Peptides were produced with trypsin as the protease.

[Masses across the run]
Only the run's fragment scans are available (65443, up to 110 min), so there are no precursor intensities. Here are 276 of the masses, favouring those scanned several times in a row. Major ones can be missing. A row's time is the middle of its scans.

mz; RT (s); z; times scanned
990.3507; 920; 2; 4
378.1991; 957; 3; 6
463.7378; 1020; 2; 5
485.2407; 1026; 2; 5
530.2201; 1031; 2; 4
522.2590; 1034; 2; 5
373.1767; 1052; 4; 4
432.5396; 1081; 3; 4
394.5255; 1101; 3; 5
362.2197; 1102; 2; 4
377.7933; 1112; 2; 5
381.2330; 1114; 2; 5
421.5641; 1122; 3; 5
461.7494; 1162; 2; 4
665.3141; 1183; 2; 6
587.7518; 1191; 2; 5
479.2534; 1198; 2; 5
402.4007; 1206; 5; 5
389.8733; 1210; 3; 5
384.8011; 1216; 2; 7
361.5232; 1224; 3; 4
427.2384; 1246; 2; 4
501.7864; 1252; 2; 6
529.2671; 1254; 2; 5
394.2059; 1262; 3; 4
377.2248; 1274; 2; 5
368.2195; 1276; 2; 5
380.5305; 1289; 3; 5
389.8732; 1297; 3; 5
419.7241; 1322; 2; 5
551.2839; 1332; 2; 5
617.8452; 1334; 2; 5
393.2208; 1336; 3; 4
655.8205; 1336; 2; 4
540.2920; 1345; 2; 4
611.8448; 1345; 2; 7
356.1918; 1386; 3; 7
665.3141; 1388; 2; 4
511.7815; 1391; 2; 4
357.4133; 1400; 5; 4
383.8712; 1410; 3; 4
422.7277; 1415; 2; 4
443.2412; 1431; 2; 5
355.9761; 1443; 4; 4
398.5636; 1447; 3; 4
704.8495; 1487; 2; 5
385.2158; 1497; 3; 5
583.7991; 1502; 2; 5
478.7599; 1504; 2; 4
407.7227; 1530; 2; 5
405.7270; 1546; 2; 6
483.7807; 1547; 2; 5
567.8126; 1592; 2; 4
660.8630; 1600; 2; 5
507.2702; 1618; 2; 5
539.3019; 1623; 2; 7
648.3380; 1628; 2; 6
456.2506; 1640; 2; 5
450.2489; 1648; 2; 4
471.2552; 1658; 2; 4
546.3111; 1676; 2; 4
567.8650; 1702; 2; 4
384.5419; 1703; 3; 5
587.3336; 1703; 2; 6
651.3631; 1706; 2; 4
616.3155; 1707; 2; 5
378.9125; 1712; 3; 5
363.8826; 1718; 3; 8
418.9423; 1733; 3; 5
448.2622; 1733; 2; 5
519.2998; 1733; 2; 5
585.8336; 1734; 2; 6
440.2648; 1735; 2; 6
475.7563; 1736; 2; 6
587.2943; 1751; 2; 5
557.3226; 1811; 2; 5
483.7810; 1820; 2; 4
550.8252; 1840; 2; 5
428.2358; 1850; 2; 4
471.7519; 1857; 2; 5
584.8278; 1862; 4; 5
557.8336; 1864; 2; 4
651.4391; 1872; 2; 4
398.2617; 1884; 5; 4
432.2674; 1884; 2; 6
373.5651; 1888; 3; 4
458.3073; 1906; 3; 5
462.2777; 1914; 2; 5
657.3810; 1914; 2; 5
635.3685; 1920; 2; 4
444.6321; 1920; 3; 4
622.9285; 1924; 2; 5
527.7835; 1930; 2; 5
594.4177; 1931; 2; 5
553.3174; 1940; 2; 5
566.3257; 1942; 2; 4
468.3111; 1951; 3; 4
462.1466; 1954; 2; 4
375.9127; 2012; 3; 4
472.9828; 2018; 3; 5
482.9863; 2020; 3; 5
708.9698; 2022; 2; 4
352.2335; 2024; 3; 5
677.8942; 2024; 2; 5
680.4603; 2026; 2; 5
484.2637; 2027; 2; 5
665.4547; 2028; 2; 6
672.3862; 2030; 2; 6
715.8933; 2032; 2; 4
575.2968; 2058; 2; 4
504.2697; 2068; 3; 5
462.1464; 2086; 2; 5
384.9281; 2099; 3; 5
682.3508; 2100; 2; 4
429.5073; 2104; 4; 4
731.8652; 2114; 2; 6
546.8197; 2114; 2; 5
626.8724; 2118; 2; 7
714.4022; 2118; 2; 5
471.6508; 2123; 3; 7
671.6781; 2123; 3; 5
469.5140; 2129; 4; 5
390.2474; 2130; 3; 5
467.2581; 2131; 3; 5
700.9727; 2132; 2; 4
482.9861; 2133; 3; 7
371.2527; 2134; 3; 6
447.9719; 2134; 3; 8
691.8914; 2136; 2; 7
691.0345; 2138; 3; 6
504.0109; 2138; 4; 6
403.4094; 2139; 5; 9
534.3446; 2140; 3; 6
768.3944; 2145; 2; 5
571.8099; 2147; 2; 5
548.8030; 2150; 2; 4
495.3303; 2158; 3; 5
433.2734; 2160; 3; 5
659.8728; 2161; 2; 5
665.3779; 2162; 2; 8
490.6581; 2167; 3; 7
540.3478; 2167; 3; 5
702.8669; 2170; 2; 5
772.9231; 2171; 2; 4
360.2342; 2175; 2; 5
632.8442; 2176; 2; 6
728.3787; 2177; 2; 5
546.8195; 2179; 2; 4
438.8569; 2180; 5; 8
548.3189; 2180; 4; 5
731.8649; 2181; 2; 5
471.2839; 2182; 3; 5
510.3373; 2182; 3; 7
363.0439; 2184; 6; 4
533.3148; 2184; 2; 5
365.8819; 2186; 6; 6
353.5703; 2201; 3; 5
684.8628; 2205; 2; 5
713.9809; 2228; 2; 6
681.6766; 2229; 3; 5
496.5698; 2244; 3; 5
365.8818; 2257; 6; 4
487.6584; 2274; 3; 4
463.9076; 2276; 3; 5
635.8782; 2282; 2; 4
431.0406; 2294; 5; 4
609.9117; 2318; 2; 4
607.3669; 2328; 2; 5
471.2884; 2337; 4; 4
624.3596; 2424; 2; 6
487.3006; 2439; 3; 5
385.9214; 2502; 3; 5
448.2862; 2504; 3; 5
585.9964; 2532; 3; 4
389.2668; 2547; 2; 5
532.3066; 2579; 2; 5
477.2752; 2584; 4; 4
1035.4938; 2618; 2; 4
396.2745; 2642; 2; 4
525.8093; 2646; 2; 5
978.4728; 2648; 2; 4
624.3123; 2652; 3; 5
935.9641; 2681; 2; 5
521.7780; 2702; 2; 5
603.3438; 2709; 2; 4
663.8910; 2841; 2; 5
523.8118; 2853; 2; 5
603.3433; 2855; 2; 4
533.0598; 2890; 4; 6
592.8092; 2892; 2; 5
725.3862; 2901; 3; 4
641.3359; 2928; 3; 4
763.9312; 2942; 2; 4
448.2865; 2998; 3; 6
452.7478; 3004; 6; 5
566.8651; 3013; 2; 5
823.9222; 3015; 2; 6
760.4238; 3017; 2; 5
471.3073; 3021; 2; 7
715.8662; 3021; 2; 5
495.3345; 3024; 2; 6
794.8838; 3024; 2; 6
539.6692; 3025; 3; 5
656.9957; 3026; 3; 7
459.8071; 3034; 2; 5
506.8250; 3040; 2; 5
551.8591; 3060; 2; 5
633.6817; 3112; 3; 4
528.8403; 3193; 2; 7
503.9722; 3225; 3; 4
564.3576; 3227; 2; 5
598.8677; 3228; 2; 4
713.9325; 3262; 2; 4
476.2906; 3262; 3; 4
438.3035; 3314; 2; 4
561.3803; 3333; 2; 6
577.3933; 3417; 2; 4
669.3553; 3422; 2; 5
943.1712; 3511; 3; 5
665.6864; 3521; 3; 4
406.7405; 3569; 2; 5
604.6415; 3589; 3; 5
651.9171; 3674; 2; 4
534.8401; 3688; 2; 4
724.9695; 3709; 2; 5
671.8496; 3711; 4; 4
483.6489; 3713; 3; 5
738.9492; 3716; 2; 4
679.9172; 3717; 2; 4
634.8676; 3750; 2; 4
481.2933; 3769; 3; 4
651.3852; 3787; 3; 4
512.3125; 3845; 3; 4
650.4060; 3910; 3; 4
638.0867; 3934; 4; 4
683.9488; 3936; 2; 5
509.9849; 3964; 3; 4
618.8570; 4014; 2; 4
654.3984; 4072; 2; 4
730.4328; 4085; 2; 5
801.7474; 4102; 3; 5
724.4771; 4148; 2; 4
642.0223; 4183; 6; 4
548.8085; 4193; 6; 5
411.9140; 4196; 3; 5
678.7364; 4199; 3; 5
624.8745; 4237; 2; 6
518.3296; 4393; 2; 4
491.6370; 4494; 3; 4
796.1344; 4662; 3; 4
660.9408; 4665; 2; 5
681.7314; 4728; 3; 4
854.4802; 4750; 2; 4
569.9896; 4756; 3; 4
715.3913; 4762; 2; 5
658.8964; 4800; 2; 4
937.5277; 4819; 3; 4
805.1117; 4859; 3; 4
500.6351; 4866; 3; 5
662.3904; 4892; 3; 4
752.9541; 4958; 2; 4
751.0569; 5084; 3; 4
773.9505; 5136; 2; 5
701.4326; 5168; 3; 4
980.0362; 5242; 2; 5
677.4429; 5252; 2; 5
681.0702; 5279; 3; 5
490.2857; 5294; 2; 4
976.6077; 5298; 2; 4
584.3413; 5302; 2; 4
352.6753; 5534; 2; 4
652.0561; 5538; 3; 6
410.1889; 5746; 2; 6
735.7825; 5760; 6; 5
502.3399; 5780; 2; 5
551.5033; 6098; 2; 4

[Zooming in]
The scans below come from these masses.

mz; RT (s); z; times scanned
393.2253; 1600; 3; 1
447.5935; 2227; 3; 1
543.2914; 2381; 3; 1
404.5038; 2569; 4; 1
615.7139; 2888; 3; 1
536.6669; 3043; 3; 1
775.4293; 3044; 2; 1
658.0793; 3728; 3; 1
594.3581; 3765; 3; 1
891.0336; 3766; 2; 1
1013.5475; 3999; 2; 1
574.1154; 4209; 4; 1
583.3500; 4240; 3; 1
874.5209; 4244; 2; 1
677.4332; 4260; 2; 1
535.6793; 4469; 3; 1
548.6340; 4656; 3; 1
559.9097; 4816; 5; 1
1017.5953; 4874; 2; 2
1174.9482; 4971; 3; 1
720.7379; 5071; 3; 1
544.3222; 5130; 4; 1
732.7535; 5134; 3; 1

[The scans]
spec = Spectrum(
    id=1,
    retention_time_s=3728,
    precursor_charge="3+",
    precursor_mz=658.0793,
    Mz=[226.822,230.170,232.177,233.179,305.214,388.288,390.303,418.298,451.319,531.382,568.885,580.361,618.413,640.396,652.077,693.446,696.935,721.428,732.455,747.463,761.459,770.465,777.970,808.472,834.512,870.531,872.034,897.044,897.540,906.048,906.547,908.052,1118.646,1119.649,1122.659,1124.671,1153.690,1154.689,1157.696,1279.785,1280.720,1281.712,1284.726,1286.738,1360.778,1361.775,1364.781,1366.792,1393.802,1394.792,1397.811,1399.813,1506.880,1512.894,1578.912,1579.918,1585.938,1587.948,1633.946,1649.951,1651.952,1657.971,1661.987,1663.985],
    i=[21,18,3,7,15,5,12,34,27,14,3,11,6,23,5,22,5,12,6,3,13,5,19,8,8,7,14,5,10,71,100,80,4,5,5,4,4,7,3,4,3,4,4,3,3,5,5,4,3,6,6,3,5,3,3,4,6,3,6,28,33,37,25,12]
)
Peak annotations: {"451.319": "y1 +K[TMTpro]", "580.361": "y2 +E", "693.446": "y3 +L", "808.472": "y4 +D", "721.428": "y7++ +SNK[TMTpro]", "777.970": "y8++ +L", "418.298": "b1 +[TMTpro]-I", "531.382": "b2 +L", "618.413": "b3 +S", "732.455": "b4 +N", "1279.785": "b6 +K[TMTpro]D", "640.396": "b6++", "696.935": "b7++ +L", "761.459": "b8++ +E", "390.303": "a1", "652.077": "p-H2O+++", "747.463": "internal LSNK[TMTpro]", "305.214": "tag ion"}
Interpretation: [TMTpro]-ILSNK[TMTpro]DLEK[TMTpro]
Reliability: very strong, 99%
Competing matches: none

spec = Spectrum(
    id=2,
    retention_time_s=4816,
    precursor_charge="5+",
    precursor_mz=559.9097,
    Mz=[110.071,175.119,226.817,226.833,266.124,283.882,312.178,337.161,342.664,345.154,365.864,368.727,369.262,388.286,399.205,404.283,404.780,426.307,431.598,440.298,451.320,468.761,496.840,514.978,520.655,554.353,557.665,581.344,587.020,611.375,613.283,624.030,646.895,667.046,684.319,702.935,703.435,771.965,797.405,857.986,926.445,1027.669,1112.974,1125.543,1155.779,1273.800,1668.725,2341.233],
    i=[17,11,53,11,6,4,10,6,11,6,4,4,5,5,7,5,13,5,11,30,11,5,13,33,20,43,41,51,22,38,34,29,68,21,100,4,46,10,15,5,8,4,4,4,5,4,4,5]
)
Peak annotations: {"175.119": "y1 +R", "312.178": "y2 +H", "613.283": "y5 +N[Ammonia-loss]GF", "684.319": "y6 +A", "342.664": "y6++", "797.405": "y7 +L", "399.205": "y7++", "926.445": "y8 +E", "1125.543": "y10 +AQ", "369.262": "b1++ +[TMTpro]-K[TMTpro]", "404.780": "b2++ +A", "440.298": "b3++ +A", "496.840": "b4++ +I", "554.353": "b5++ +D", "611.375": "b6++ +N", "646.895": "b7++ +A", "703.435": "b8++ +I", "771.965": "b9++ +H", "514.978": "b9+++", "557.665": "b10+++ +Q", "581.344": "b11+++ +A", "624.030": "b12+++ +Q", "667.046": "b13+++ +E", "266.124": "internal HQ", "337.161": "internal HQA", "110.071": "Imm-H"}
Interpretation: [TMTpro]-K[TMTpro]AAIDNAIHQAQELAN[Ammonia-loss]GFHR
Reliability: moderate, 70%
Competing matches: none

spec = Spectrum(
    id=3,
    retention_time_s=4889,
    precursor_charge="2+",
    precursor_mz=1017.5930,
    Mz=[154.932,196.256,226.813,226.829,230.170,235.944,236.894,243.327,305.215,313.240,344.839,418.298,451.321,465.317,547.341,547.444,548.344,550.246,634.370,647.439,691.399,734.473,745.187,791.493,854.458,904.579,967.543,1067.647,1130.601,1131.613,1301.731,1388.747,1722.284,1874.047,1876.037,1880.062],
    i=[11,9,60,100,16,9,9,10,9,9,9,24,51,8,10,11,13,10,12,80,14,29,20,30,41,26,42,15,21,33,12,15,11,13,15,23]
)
Peak annotations: {"451.321": "y1 +K[TMTpro]", "647.439": "y3 +PV", "734.473": "y4 +S", "791.493": "y5 +G", "904.579": "y6 +L", "1067.647": "y7 +Y", "418.298": "b1 +[TMTpro]-L", "547.341": "b2 +E", "634.370": "b3 +S", "691.399": "b4 +G", "854.458": "b5 +Y", "967.543": "b6 +L", "1130.601": "b7 +Y", "305.215": "tag ion"}
Interpretation: [TMTpro]-LESGYLYLGSPVK[TMTpro]
Reliability: very strong, 99%
Competing matches: none

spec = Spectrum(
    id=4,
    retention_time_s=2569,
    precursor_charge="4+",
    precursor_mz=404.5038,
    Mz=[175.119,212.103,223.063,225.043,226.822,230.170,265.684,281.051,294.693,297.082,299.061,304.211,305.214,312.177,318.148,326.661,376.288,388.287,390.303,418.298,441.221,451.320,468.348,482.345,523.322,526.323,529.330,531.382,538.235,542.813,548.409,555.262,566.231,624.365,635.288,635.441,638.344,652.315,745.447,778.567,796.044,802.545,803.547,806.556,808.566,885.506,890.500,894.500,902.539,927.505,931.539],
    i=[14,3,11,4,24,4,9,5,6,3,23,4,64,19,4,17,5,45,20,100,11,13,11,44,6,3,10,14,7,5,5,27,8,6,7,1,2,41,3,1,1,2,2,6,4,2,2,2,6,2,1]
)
Peak annotations: {"175.119": "y1 +R", "312.177": "y2 +H", "441.221": "y3 +E", "555.262": "y4 +N", "652.315": "y5 +P", "326.661": "y5++", "542.813": "y6++ +K[TMTpro]", "418.298": "b1 +[TMTpro]-I", "531.382": "b2 +L", "482.345": "b3++ +K[TMTpro]", "538.235": "y4-NH3", "635.288": "y5-NH3", "318.148": "y5-NH3++", "390.303": "a1", "212.103": "internal PN", "305.214": "tag ion"}
Interpretation: [TMTpro]-ILK[TMTpro]PNEHR
Reliability: very strong, 99%
Competing matches: none

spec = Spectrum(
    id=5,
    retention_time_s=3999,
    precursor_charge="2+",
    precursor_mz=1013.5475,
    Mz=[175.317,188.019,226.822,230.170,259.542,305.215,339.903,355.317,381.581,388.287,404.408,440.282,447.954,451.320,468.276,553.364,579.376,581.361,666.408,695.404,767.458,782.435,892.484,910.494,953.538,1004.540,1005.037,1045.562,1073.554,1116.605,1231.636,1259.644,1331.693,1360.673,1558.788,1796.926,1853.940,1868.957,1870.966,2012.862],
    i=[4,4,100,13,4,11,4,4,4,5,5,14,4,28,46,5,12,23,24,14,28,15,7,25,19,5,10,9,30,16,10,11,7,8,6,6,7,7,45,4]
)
Peak annotations: {"451.320": "y1 +K[TMTpro]", "579.376": "y2 +Q", "666.408": "y3 +S", "767.458": "y4 +T", "953.538": "y5 +W", "1116.605": "y6 +Y", "1331.693": "y8 +SQ", "468.276": "b1 +[TMTpro]-Y", "581.361": "b2 +I", "695.404": "b3 +N", "782.435": "b4 +S", "910.494": "b5 +Q", "1073.554": "b6 +Y", "1259.644": "b7 +W", "1360.673": "b8 +T", "892.484": "b5-H2O", "440.282": "a1", "553.364": "a2", "1045.562": "a6", "1231.636": "a7", "1004.540": "p-H2O++", "1005.037": "p-NH3++", "305.215": "tag ion"}
Interpretation: [TMTpro]-YINSQYWTSQK[TMTpro]
Reliability: very strong, 99%
Competing matches: none

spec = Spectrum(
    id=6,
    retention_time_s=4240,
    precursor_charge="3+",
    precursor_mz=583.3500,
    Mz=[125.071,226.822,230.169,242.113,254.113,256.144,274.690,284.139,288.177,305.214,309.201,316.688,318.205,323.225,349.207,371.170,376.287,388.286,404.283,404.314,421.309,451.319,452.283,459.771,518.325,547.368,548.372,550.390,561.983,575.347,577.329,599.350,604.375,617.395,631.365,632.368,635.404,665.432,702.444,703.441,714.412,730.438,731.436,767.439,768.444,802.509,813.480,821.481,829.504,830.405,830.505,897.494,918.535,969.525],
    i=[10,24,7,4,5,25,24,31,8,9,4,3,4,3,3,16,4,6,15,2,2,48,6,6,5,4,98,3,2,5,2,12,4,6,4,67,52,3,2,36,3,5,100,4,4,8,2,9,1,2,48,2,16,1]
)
Peak annotations: {"451.319": "y1 +K[TMTpro]", "548.372": "y2 +P", "274.690": "y2++", "635.404": "y3 +S", "318.205": "y3++", "821.481": "y4 +W", "918.535": "y5 +P", "459.771": "y5++", "404.283": "b1 +[TMTpro]-V", "518.325": "b2 +N", "575.347": "b3 +G", "632.368": "b4 +G", "731.436": "b5 +V", "830.505": "b6 +V", "617.395": "y3-H2O", "309.201": "y3-H2O++", "714.412": "b5-NH3", "813.480": "b6-NH3", "376.287": "a1", "604.375": "a4", "703.441": "a5", "802.509": "a6", "256.144": "internal PW-CO", "284.139": "internal PW", "371.170": "internal PWS", "305.214": "tag ion"}
Interpretation: [TMTpro]-VNGGVVPWSPK[TMTpro]
Reliability: very strong, 99%
Competing matches: none

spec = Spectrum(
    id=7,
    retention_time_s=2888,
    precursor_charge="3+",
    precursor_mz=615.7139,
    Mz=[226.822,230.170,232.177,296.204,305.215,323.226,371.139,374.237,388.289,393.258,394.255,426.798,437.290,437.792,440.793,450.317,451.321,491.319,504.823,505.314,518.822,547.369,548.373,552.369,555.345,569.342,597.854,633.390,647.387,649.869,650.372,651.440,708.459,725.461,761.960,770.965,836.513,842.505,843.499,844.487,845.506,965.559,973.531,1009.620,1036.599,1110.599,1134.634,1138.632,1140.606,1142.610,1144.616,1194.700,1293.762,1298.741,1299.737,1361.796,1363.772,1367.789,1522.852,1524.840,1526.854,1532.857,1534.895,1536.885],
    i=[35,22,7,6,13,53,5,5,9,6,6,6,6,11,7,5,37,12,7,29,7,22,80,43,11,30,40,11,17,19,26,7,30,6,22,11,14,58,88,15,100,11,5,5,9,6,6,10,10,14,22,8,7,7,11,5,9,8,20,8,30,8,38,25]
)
Peak annotations: no assignments
Interpretation: no reliable match

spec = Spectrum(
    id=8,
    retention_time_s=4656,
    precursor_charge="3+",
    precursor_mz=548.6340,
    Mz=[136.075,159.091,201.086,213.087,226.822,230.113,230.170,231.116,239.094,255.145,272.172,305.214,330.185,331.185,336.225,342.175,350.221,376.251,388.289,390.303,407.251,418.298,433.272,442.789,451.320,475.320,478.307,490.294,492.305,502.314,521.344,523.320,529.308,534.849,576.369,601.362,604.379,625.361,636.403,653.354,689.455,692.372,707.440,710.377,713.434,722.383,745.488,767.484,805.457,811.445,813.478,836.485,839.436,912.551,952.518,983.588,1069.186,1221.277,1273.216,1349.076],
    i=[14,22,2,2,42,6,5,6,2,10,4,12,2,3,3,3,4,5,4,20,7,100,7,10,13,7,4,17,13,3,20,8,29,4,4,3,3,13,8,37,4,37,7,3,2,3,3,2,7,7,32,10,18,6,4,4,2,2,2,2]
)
Peak annotations: {"272.172": "y2 +PR", "529.308": "y5 +GLS", "692.372": "y6 +Y", "805.457": "y7 +I", "331.185": "y8+++ +W", "433.272": "b1 +[TMTpro]-Q", "490.294": "b2 +G", "653.354": "b3 +Y", "839.436": "b4 +W", "952.518": "b5 +I", "255.145": "y2-NH3", "342.175": "y3-NH3", "625.361": "a3", "811.445": "a4", "136.075": "Imm-Y", "159.091": "Imm-W", "305.214": "tag ion"}
Interpretation: [TMTpro]-QGYWIYGLSPR
Reliability: very strong, 99%
Competing matches: none

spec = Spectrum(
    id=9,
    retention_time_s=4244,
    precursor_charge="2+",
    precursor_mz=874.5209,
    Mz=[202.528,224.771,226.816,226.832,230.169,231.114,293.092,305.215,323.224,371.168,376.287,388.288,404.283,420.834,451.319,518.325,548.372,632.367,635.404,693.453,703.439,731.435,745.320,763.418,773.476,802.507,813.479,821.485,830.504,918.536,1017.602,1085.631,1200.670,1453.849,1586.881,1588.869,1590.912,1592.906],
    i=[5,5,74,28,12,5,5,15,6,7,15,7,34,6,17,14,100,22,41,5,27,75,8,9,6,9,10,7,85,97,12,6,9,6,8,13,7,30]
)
The same neutral mass as scan 6, in a different charge state and at about the same time. The peaks in common include scan 6's b4, b5, b6, y1, y2, y3, y4 and y5.
Peak annotations: {"451.319": "y1 +K[TMTpro]", "548.372": "y2 +P", "635.404": "y3 +S", "821.485": "y4 +W", "918.536": "y5 +P", "1017.602": "y6 +V", "404.283": "b1 +[TMTpro]-V", "518.325": "b2 +N", "632.367": "b4 +GG", "731.435": "b5 +V", "830.504": "b6 +V", "1200.670": "b9 +PWS", "813.479": "b6-NH3", "376.287": "a1", "703.439": "a5", "802.507": "a6", "371.168": "internal PWS", "305.215": "tag ion"}
Interpretation: [TMTpro]-VNGGVVPWSPK[TMTpro]
Reliability: very strong, 99%
Competing matches: none

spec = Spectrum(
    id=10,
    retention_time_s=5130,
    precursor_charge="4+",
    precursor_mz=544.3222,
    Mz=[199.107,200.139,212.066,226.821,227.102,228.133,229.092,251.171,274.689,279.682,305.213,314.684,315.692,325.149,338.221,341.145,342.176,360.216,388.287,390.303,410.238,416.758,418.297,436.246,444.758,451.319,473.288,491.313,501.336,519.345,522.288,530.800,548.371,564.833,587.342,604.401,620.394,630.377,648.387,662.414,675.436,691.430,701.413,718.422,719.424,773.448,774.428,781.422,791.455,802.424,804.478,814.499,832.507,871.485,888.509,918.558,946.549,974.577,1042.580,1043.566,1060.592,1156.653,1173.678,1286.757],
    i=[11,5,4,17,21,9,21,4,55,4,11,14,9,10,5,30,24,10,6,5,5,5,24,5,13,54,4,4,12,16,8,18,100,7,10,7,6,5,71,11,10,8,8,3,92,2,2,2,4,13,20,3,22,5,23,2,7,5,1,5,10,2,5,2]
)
Peak annotations: {"451.319": "y1 +K[TMTpro]", "548.371": "y2 +P", "274.689": "y2++", "662.414": "y3 +N", "791.455": "y4 +E", "888.509": "y5 +P", "444.758": "y5++", "418.297": "b1 +[TMTpro]-L", "519.345": "b2 +T", "648.387": "b3 +E", "719.424": "b4 +A", "832.507": "b5 +L", "946.549": "b6 +N", "1060.592": "b7 +N", "1173.678": "b8 +L", "1286.757": "b9 +I", "773.448": "y4-H2O", "774.428": "y4-NH3", "871.485": "y5-NH3", "436.246": "y5-NH3++", "501.336": "b2-H2O", "630.377": "b3-H2O", "701.413": "b4-H2O", "814.499": "b5-H2O", "1042.580": "b7-H2O", "1043.566": "b7-NH3", "1156.653": "b8-NH3", "390.303": "a1", "620.394": "a3", "691.430": "a4", "918.558": "a6", "199.107": "internal PE-CO", "200.139": "internal LN-CO", "227.102": "internal PE", "228.133": "internal LN", "229.092": "internal NN", "341.145": "internal PEN", "342.176": "internal LNN", "305.213": "tag ion"}
Interpretation: [TMTpro]-LTEALNNLIPENPK[TMTpro]
Reliability: very strong, 99%
Competing matches: none

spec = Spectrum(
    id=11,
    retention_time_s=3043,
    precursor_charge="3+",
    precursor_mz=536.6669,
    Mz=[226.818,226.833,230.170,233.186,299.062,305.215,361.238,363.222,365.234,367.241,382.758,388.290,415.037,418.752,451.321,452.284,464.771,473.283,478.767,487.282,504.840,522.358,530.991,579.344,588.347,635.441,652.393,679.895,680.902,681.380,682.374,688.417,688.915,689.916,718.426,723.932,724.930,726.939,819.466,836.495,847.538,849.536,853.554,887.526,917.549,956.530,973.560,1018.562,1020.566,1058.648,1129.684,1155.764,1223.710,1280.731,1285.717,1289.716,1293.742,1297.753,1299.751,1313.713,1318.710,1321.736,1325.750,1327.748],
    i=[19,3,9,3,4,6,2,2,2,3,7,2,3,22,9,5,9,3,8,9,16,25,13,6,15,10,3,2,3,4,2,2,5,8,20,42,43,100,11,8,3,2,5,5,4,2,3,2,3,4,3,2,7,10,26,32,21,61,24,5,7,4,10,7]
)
Peak annotations: {"451.321": "y1 +K[TMTpro]", "522.358": "y2 +A", "635.441": "y3 +I", "887.526": "y5 +DH", "452.284": "b1 +[TMTpro]-F", "361.238": "b3++ +IR", "836.495": "b4 +D", "418.752": "b4++", "973.560": "b5 +H", "487.282": "b5++", "579.344": "b7++ +IA", "819.466": "b4-NH3", "956.530": "b5-NH3", "478.767": "b5-NH3++", "530.991": "p-NH3+++", "305.215": "tag ion"}
Interpretation: [TMTpro]-FIRDHIAK[TMTpro]
Reliability: very strong, 99%
Competing matches: none

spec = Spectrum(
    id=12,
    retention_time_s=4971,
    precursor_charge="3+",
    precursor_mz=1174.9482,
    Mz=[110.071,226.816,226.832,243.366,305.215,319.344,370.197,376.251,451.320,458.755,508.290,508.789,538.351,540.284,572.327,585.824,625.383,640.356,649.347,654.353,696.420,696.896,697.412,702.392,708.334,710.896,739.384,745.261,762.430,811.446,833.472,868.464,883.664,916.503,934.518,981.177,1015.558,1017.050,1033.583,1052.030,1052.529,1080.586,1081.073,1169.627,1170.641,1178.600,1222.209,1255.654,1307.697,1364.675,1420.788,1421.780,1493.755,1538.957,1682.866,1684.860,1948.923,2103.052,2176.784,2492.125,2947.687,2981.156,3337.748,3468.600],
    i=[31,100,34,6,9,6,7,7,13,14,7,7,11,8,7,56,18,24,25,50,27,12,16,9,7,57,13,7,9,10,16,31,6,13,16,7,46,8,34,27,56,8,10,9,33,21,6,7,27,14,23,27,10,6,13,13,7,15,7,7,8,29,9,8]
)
Peak annotations: {"451.320": "y1 +K[TMTpro]", "538.351": "y2 +S", "625.383": "y3 +S", "696.420": "y4 +A", "811.446": "y5 +D", "868.464": "y6 +G", "1178.600": "y8 +YF", "1364.675": "y9 +W", "2103.052": "y16", "1052.030": "y16++", "376.251": "b1 +[TMTpro]-A", "649.347": "b4 +TGD", "762.430": "b5 +I", "833.472": "b6 +A", "934.518": "b7 +T", "1033.583": "b8 +V", "1170.641": "b9 +H", "585.824": "b9++", "1307.697": "b10 +H", "654.353": "b10++", "1420.788": "b11 +L", "710.896": "b11++", "916.503": "b7-H2O", "540.284": "internal PPTLM", "110.071": "Imm-H", "305.215": "tag ion", "1052.529": "y16++ isotope", "1421.780": "b11 isotope"}
Interpretation: [TMTpro]-ATGDIATVHHLPPTLMAQWYFGDASSK[TMTpro]
Reliability: very strong, 99%
Competing matches: none

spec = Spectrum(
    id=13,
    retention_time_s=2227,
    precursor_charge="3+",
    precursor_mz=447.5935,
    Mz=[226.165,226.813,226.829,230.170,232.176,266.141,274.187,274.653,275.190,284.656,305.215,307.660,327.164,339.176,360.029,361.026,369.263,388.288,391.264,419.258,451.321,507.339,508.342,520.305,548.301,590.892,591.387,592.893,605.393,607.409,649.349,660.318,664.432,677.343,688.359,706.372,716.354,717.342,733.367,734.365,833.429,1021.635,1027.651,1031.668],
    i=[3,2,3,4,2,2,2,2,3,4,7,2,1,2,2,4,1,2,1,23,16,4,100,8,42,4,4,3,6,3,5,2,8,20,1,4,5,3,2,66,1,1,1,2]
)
Peak annotations: {"451.321": "y1 +K[TMTpro]", "226.165": "y1++", "508.342": "y2 +G", "607.409": "y3 +V", "664.432": "y4 +G", "419.258": "b1 +[TMTpro]-N", "548.301": "b2 +E", "677.343": "b3 +E", "734.365": "b4 +G", "833.429": "b5 +V", "660.318": "b3-NH3", "716.354": "b4-H2O", "717.342": "b4-NH3", "391.264": "a1", "520.305": "a2", "649.349": "a3", "706.372": "a4", "305.215": "tag ion"}
Interpretation: [TMTpro]-NEEGVGK[TMTpro]
Reliability: very strong, 99%
Competing matches: none

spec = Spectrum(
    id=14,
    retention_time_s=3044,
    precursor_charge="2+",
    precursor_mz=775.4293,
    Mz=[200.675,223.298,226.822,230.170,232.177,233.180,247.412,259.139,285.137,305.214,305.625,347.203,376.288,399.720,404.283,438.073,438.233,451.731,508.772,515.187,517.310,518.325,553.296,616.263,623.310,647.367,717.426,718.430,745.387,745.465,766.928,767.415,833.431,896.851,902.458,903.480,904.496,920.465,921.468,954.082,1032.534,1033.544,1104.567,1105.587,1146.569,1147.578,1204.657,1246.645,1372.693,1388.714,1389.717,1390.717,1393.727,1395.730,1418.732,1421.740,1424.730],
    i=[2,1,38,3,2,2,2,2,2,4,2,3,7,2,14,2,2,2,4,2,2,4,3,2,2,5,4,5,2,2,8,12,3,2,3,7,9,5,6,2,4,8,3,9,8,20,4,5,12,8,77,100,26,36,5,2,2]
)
Peak annotations: {"347.203": "y3 +ATR", "517.310": "y5 +AV", "717.426": "y7 +SL", "903.480": "y9 +GE", "1032.534": "y10 +E", "1146.569": "y11 +N", "404.283": "b1 +[TMTpro]-V", "518.325": "b2 +N", "647.367": "b3 +E", "833.431": "b5 +GE", "920.465": "b6 +S", "1033.544": "b7 +L", "1104.567": "b8 +A", "259.139": "y2-NH3", "902.458": "b6-H2O", "376.288": "a1", "305.214": "tag ion"}
Interpretation: [TMTpro]-VNEGESLAVATR
Reliability: weak, 50%
Competing matches: [TMTpro]-VNEGESIAVATR (weak, 50%)

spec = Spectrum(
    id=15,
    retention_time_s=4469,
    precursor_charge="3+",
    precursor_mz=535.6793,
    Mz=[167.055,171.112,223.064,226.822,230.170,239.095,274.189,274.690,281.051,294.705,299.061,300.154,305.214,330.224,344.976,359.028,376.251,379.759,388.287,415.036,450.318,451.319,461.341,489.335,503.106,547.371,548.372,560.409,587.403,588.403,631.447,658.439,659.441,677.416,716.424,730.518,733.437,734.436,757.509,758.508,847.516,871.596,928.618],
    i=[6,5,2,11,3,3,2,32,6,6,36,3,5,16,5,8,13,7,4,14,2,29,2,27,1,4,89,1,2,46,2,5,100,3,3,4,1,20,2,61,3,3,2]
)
Peak annotations: {"451.319": "y1 +K[TMTpro]", "548.372": "y2 +P", "274.690": "y2++", "677.416": "y3 +E", "734.436": "y4 +G", "847.516": "y5 +I", "376.251": "b1 +[TMTpro]-A", "489.335": "b2 +I", "588.403": "b3 +V", "659.441": "b4 +A", "758.508": "b5 +V", "871.596": "b6 +I", "928.618": "b7 +G", "716.424": "y4-H2O", "461.341": "a2", "560.409": "a3", "631.447": "a4", "730.518": "a5", "171.112": "internal VA", "300.154": "internal IGE", "305.214": "tag ion"}
Interpretation: [TMTpro]-AIVAVIGEPK[TMTpro]
Reliability: very strong, 99%
Competing matches: none

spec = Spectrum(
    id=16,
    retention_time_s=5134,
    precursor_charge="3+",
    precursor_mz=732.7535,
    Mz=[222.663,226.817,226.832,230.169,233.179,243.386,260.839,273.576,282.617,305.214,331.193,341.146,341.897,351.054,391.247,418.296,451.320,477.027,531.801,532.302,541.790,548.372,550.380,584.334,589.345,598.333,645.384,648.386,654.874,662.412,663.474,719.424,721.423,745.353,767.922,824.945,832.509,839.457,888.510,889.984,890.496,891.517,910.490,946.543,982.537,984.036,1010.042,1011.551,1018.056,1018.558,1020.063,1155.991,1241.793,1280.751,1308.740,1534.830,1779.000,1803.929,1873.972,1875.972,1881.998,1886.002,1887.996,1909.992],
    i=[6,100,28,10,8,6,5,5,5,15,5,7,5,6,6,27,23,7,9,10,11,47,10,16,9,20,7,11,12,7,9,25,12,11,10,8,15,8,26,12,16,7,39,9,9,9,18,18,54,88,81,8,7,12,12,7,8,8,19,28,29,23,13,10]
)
Against scan 10, the neutral mass is about 21.98 Da heavier. Recurring here: scan 10's b1, b3, b4, b5, b6, y1, y2 and y3. Moved by the same mass: that scan's y5 to 910.490.
Peak annotations: {"451.320": "y1 +K[TMTpro]", "548.372": "y2 +P", "662.412": "y3 +N", "910.490": "y5 +PE[Cation:Na]", "839.457": "y12++", "889.984": "y13++ +T", "418.296": "b1 +[TMTpro]-L", "648.386": "b3 +TE", "719.424": "b4 +A", "832.509": "b5 +L", "946.543": "b6 +N", "1534.830": "b11", "645.384": "y3-NH3", "305.214": "tag ion"}
Interpretation: [TMTpro]-LTEALNNLIPENPK[TMTpro] + a sodium ion in place of a proton (+21.982 Da) (site open)
Reliability: strong, 90%
Competing matches: none

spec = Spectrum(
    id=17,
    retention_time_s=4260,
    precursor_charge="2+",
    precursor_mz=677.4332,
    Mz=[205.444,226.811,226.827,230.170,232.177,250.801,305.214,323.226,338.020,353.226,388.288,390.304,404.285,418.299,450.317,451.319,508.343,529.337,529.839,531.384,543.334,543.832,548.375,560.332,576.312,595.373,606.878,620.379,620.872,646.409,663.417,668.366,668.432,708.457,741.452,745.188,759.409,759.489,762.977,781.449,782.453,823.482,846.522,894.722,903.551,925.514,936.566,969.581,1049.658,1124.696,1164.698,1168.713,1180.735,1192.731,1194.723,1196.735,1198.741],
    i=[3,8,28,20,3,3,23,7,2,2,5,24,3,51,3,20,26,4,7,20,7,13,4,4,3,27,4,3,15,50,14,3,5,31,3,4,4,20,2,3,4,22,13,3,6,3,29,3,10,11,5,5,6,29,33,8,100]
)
Peak annotations: {"451.319": "y1 +K[TMTpro]", "508.343": "y2 +G", "595.373": "y3 +S", "708.457": "y4 +L", "823.482": "y5 +D", "936.566": "y6 +I", "418.299": "b1 +[TMTpro]-I", "531.384": "b2 +I", "646.409": "b3 +D", "759.489": "b4 +L", "846.522": "b5 +S", "903.551": "b6 +G", "390.304": "a1", "668.432": "p-H2O++", "305.214": "tag ion"}
Interpretation: [TMTpro]-IIDLSGK[TMTpro]
Reliability: strong, 85%
Competing matches: [TMTpro]-LIDLSGK[TMTpro] (very weak, 5%)

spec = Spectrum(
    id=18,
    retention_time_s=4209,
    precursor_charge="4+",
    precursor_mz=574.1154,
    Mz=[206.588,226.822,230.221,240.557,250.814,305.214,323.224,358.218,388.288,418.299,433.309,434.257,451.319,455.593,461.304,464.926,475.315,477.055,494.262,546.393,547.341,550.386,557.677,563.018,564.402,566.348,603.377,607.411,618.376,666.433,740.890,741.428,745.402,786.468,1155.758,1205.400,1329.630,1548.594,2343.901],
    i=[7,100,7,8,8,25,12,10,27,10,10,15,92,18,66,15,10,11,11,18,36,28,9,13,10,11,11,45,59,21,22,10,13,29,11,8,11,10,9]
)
Peak annotations: {"451.319": "y1 +K[TMTpro]", "550.386": "y2 +V", "607.411": "y3 +G", "434.257": "b1 +[TMTpro]-E", "547.341": "b2 +I", "618.376": "b3 +A", "786.468": "b5 +PA", "666.433": "b7++ +LK[TMTpro]", "433.309": "y1-H2O", "305.214": "tag ion"}
Interpretation: [TMTpro]-EIAPALK[TMTpro]NQLGVK[TMTpro]
Reliability: very strong, 99%
Competing matches: none

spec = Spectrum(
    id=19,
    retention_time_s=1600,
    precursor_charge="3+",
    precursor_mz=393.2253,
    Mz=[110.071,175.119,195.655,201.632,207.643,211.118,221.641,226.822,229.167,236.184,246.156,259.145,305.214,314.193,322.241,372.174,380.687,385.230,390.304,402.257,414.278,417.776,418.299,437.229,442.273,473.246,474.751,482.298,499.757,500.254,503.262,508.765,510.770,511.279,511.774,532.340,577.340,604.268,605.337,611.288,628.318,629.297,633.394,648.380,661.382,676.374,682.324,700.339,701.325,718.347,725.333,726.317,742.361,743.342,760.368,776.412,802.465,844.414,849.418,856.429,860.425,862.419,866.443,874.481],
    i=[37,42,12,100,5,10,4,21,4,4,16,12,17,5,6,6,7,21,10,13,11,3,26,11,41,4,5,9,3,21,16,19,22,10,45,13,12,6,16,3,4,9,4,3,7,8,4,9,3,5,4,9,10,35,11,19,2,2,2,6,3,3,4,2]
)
Peak annotations: {"175.119": "y1 +R", "402.257": "y3 +AR", "201.632": "y3++", "259.145": "y4++ +D", "760.368": "y6 +NE", "380.687": "y6++", "418.299": "b1 +[TMTpro]-I", "532.340": "b2 +N", "661.382": "b3 +E", "776.412": "b4 +D", "314.193": "y2-NH3", "385.230": "y3-NH3", "500.254": "y4-NH3", "628.318": "y5-H2O", "629.297": "y5-NH3", "742.361": "y6-H2O", "743.342": "y6-NH3", "372.174": "y6-NH3++", "390.304": "a1", "633.394": "a3", "305.214": "tag ion"}
Interpretation: [TMTpro]-INEDARR
Reliability: strong, 90%
Competing matches: none

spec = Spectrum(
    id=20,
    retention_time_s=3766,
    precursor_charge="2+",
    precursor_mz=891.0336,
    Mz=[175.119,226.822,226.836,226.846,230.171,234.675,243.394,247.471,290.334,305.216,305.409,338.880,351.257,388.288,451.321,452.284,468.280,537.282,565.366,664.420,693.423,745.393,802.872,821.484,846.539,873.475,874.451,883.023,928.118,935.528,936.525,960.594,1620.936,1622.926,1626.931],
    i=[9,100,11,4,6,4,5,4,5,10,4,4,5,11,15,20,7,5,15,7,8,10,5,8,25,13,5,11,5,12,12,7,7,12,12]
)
Peak annotations: {"451.321": "y1 +K[TMTpro]", "846.539": "y5", "452.284": "b1 +[TMTpro]-F", "565.366": "b2 +I", "693.423": "b3 +Q", "821.484": "b4 +Q", "935.528": "b5 +N", "305.216": "tag ion", "936.525": "b5 isotope"}
Interpretation: [TMTpro]-FIQQNPGQLK[TMTpro]
Reliability: very strong, 99%
Competing matches: none

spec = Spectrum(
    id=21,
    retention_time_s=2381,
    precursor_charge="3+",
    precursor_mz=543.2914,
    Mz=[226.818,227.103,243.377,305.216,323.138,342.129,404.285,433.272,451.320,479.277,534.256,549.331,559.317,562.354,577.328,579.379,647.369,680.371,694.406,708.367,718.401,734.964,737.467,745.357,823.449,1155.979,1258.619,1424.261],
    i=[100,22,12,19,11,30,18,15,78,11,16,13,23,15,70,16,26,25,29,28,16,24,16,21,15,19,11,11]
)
Peak annotations: {"451.320": "y1 +K[TMTpro]", "579.379": "y2 +Q", "694.406": "y3 +D", "823.449": "y4 +E", "433.272": "b1 +[TMTpro]-Q", "577.328": "b3 +GS", "708.367": "b4 +M", "562.354": "y2-NH3", "559.317": "b3-H2O", "549.331": "a3", "680.371": "a4", "227.103": "internal PE", "342.129": "internal PED", "305.216": "tag ion"}
Interpretation: [TMTpro]-QGSMPEDQK[TMTpro]
Reliability: very strong, 99%
Competing matches: none

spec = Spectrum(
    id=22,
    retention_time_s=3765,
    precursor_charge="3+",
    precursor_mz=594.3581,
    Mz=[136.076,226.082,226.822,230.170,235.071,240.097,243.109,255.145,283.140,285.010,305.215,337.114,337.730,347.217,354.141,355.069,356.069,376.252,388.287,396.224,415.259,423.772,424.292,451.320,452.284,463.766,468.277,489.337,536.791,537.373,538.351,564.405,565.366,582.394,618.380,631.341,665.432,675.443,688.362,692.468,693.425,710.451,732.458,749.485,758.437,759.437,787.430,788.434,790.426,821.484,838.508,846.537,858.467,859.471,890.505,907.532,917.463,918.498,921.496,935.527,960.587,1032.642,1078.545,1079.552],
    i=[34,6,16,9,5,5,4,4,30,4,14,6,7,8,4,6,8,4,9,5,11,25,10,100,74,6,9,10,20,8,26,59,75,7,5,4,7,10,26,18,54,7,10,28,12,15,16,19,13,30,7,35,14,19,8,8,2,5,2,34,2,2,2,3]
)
Same neutral mass as scan 20, in a different charge state and at about the same time. Recurring here: that scan's b1, b2, b3, b4, b5, y1 and y5.
Peak annotations: {"451.320": "y1 +K[TMTpro]", "564.405": "y2 +L", "692.468": "y3 +Q", "749.485": "y4 +G", "846.537": "y5 +P", "423.772": "y5++", "960.587": "y6 +N", "452.284": "b1 +[TMTpro]-F", "565.366": "b2 +I", "693.425": "b3 +Q", "821.484": "b4 +Q", "935.527": "b5 +N", "675.443": "y3-NH3", "732.458": "y4-NH3", "415.259": "y5-NH3++", "918.498": "b5-NH3", "424.292": "a1", "537.373": "a2", "665.432": "a3", "907.532": "a5", "243.109": "internal QN", "283.140": "internal PGQ", "396.224": "internal PGQL", "305.215": "tag ion"}
Interpretation: [TMTpro]-FIQQNPGQLK[TMTpro]
Reliability: very strong, 99%
Competing matches: none
Looks chimeric with: [TMTpro]-YYGVAYGYSK[TMTpro], charge 3, m/z 593.66; its peaks: y2 538.351, b2 631.341, b3 688.362, y4 758.437, b4 787.430, b5 858.467, y5 921.496

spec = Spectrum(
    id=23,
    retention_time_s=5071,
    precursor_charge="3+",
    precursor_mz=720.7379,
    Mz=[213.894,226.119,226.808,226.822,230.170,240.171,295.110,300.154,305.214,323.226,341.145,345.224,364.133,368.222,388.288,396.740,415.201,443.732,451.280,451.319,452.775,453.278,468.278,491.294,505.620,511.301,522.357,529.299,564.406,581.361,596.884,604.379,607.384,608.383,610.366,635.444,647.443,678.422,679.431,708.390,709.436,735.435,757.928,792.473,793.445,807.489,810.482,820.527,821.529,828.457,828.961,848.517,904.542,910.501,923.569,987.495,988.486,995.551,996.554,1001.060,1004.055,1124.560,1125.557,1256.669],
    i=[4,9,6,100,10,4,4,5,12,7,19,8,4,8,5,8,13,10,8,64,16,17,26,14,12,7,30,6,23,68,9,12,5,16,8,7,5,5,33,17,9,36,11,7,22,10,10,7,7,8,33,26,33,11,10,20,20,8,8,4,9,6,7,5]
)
Peak annotations: {"451.319": "y1 +K[TMTpro]", "564.406": "y2 +I", "679.431": "y3 +D", "807.489": "y4 +Q", "904.542": "y5 +P", "452.775": "y5++", "468.278": "b1 +[TMTpro]-Y", "581.361": "b2 +L", "678.422": "b3 +P", "735.435": "b4 +G", "848.517": "b5 +I", "995.551": "b6 +M[Oxidation]", "1256.669": "b8 +FN", "820.527": "a5", "341.145": "internal PQD", "415.201": "internal PGIM[Oxidation]", "305.214": "tag ion", "453.278": "y5++ isotope", "821.529": "a5 isotope", "996.554": "b6 isotope"}
Interpretation: [TMTpro]-YLPGIM[Oxidation]FNPQDIK[TMTpro]
Reliability: very strong, 99%
Competing matches: none

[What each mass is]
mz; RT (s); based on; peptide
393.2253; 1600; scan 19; [TMTpro]-INEDARR
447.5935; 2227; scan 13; [TMTpro]-NEEGVGK[TMTpro]
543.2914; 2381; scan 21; [TMTpro]-QGSMPEDQK[TMTpro]
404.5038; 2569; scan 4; [TMTpro]-ILK[TMTpro]PNEHR
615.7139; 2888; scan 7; no label
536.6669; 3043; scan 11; [TMTpro]-FIRDHIAK[TMTpro]
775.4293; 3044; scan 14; [TMTpro]-VNEGESLAVATR (I or L uncertain)
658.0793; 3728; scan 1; [TMTpro]-ILSNK[TMTpro]DLEK[TMTpro]
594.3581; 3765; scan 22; [TMTpro]-FIQQNPGQLK[TMTpro]
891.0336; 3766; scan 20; [TMTpro]-FIQQNPGQLK[TMTpro]
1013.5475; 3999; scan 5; [TMTpro]-YINSQYWTSQK[TMTpro]
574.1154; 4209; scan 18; [TMTpro]-EIAPALK[TMTpro]NQLGVK[TMTpro]
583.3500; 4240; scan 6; [TMTpro]-VNGGVVPWSPK[TMTpro]
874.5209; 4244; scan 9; [TMTpro]-VNGGVVPWSPK[TMTpro]
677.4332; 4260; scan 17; [TMTpro]-IIDLSGK[TMTpro]
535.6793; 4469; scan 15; [TMTpro]-AIVAVIGEPK[TMTpro]
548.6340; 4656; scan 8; [TMTpro]-QGYWIYGLSPR
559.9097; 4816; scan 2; [TMTpro]-K[TMTpro]AAIDNAIHQAQELAN[Ammonia-loss]GFHR (uncertain)
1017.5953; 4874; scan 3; [TMTpro]-LESGYLYLGSPVK[TMTpro]
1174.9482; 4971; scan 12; [TMTpro]-ATGDIATVHHLPPTLMAQWYFGDASSK[TMTpro]
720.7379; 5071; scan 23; [TMTpro]-YLPGIM[Oxidation]FNPQDIK[TMTpro]
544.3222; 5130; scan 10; [TMTpro]-LTEALNNLIPENPK[TMTpro]
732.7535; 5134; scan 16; [TMTpro]-LTEALNNLIPENPK[TMTpro] + a sodium ion in place of a proton (+21.982 Da) (site open)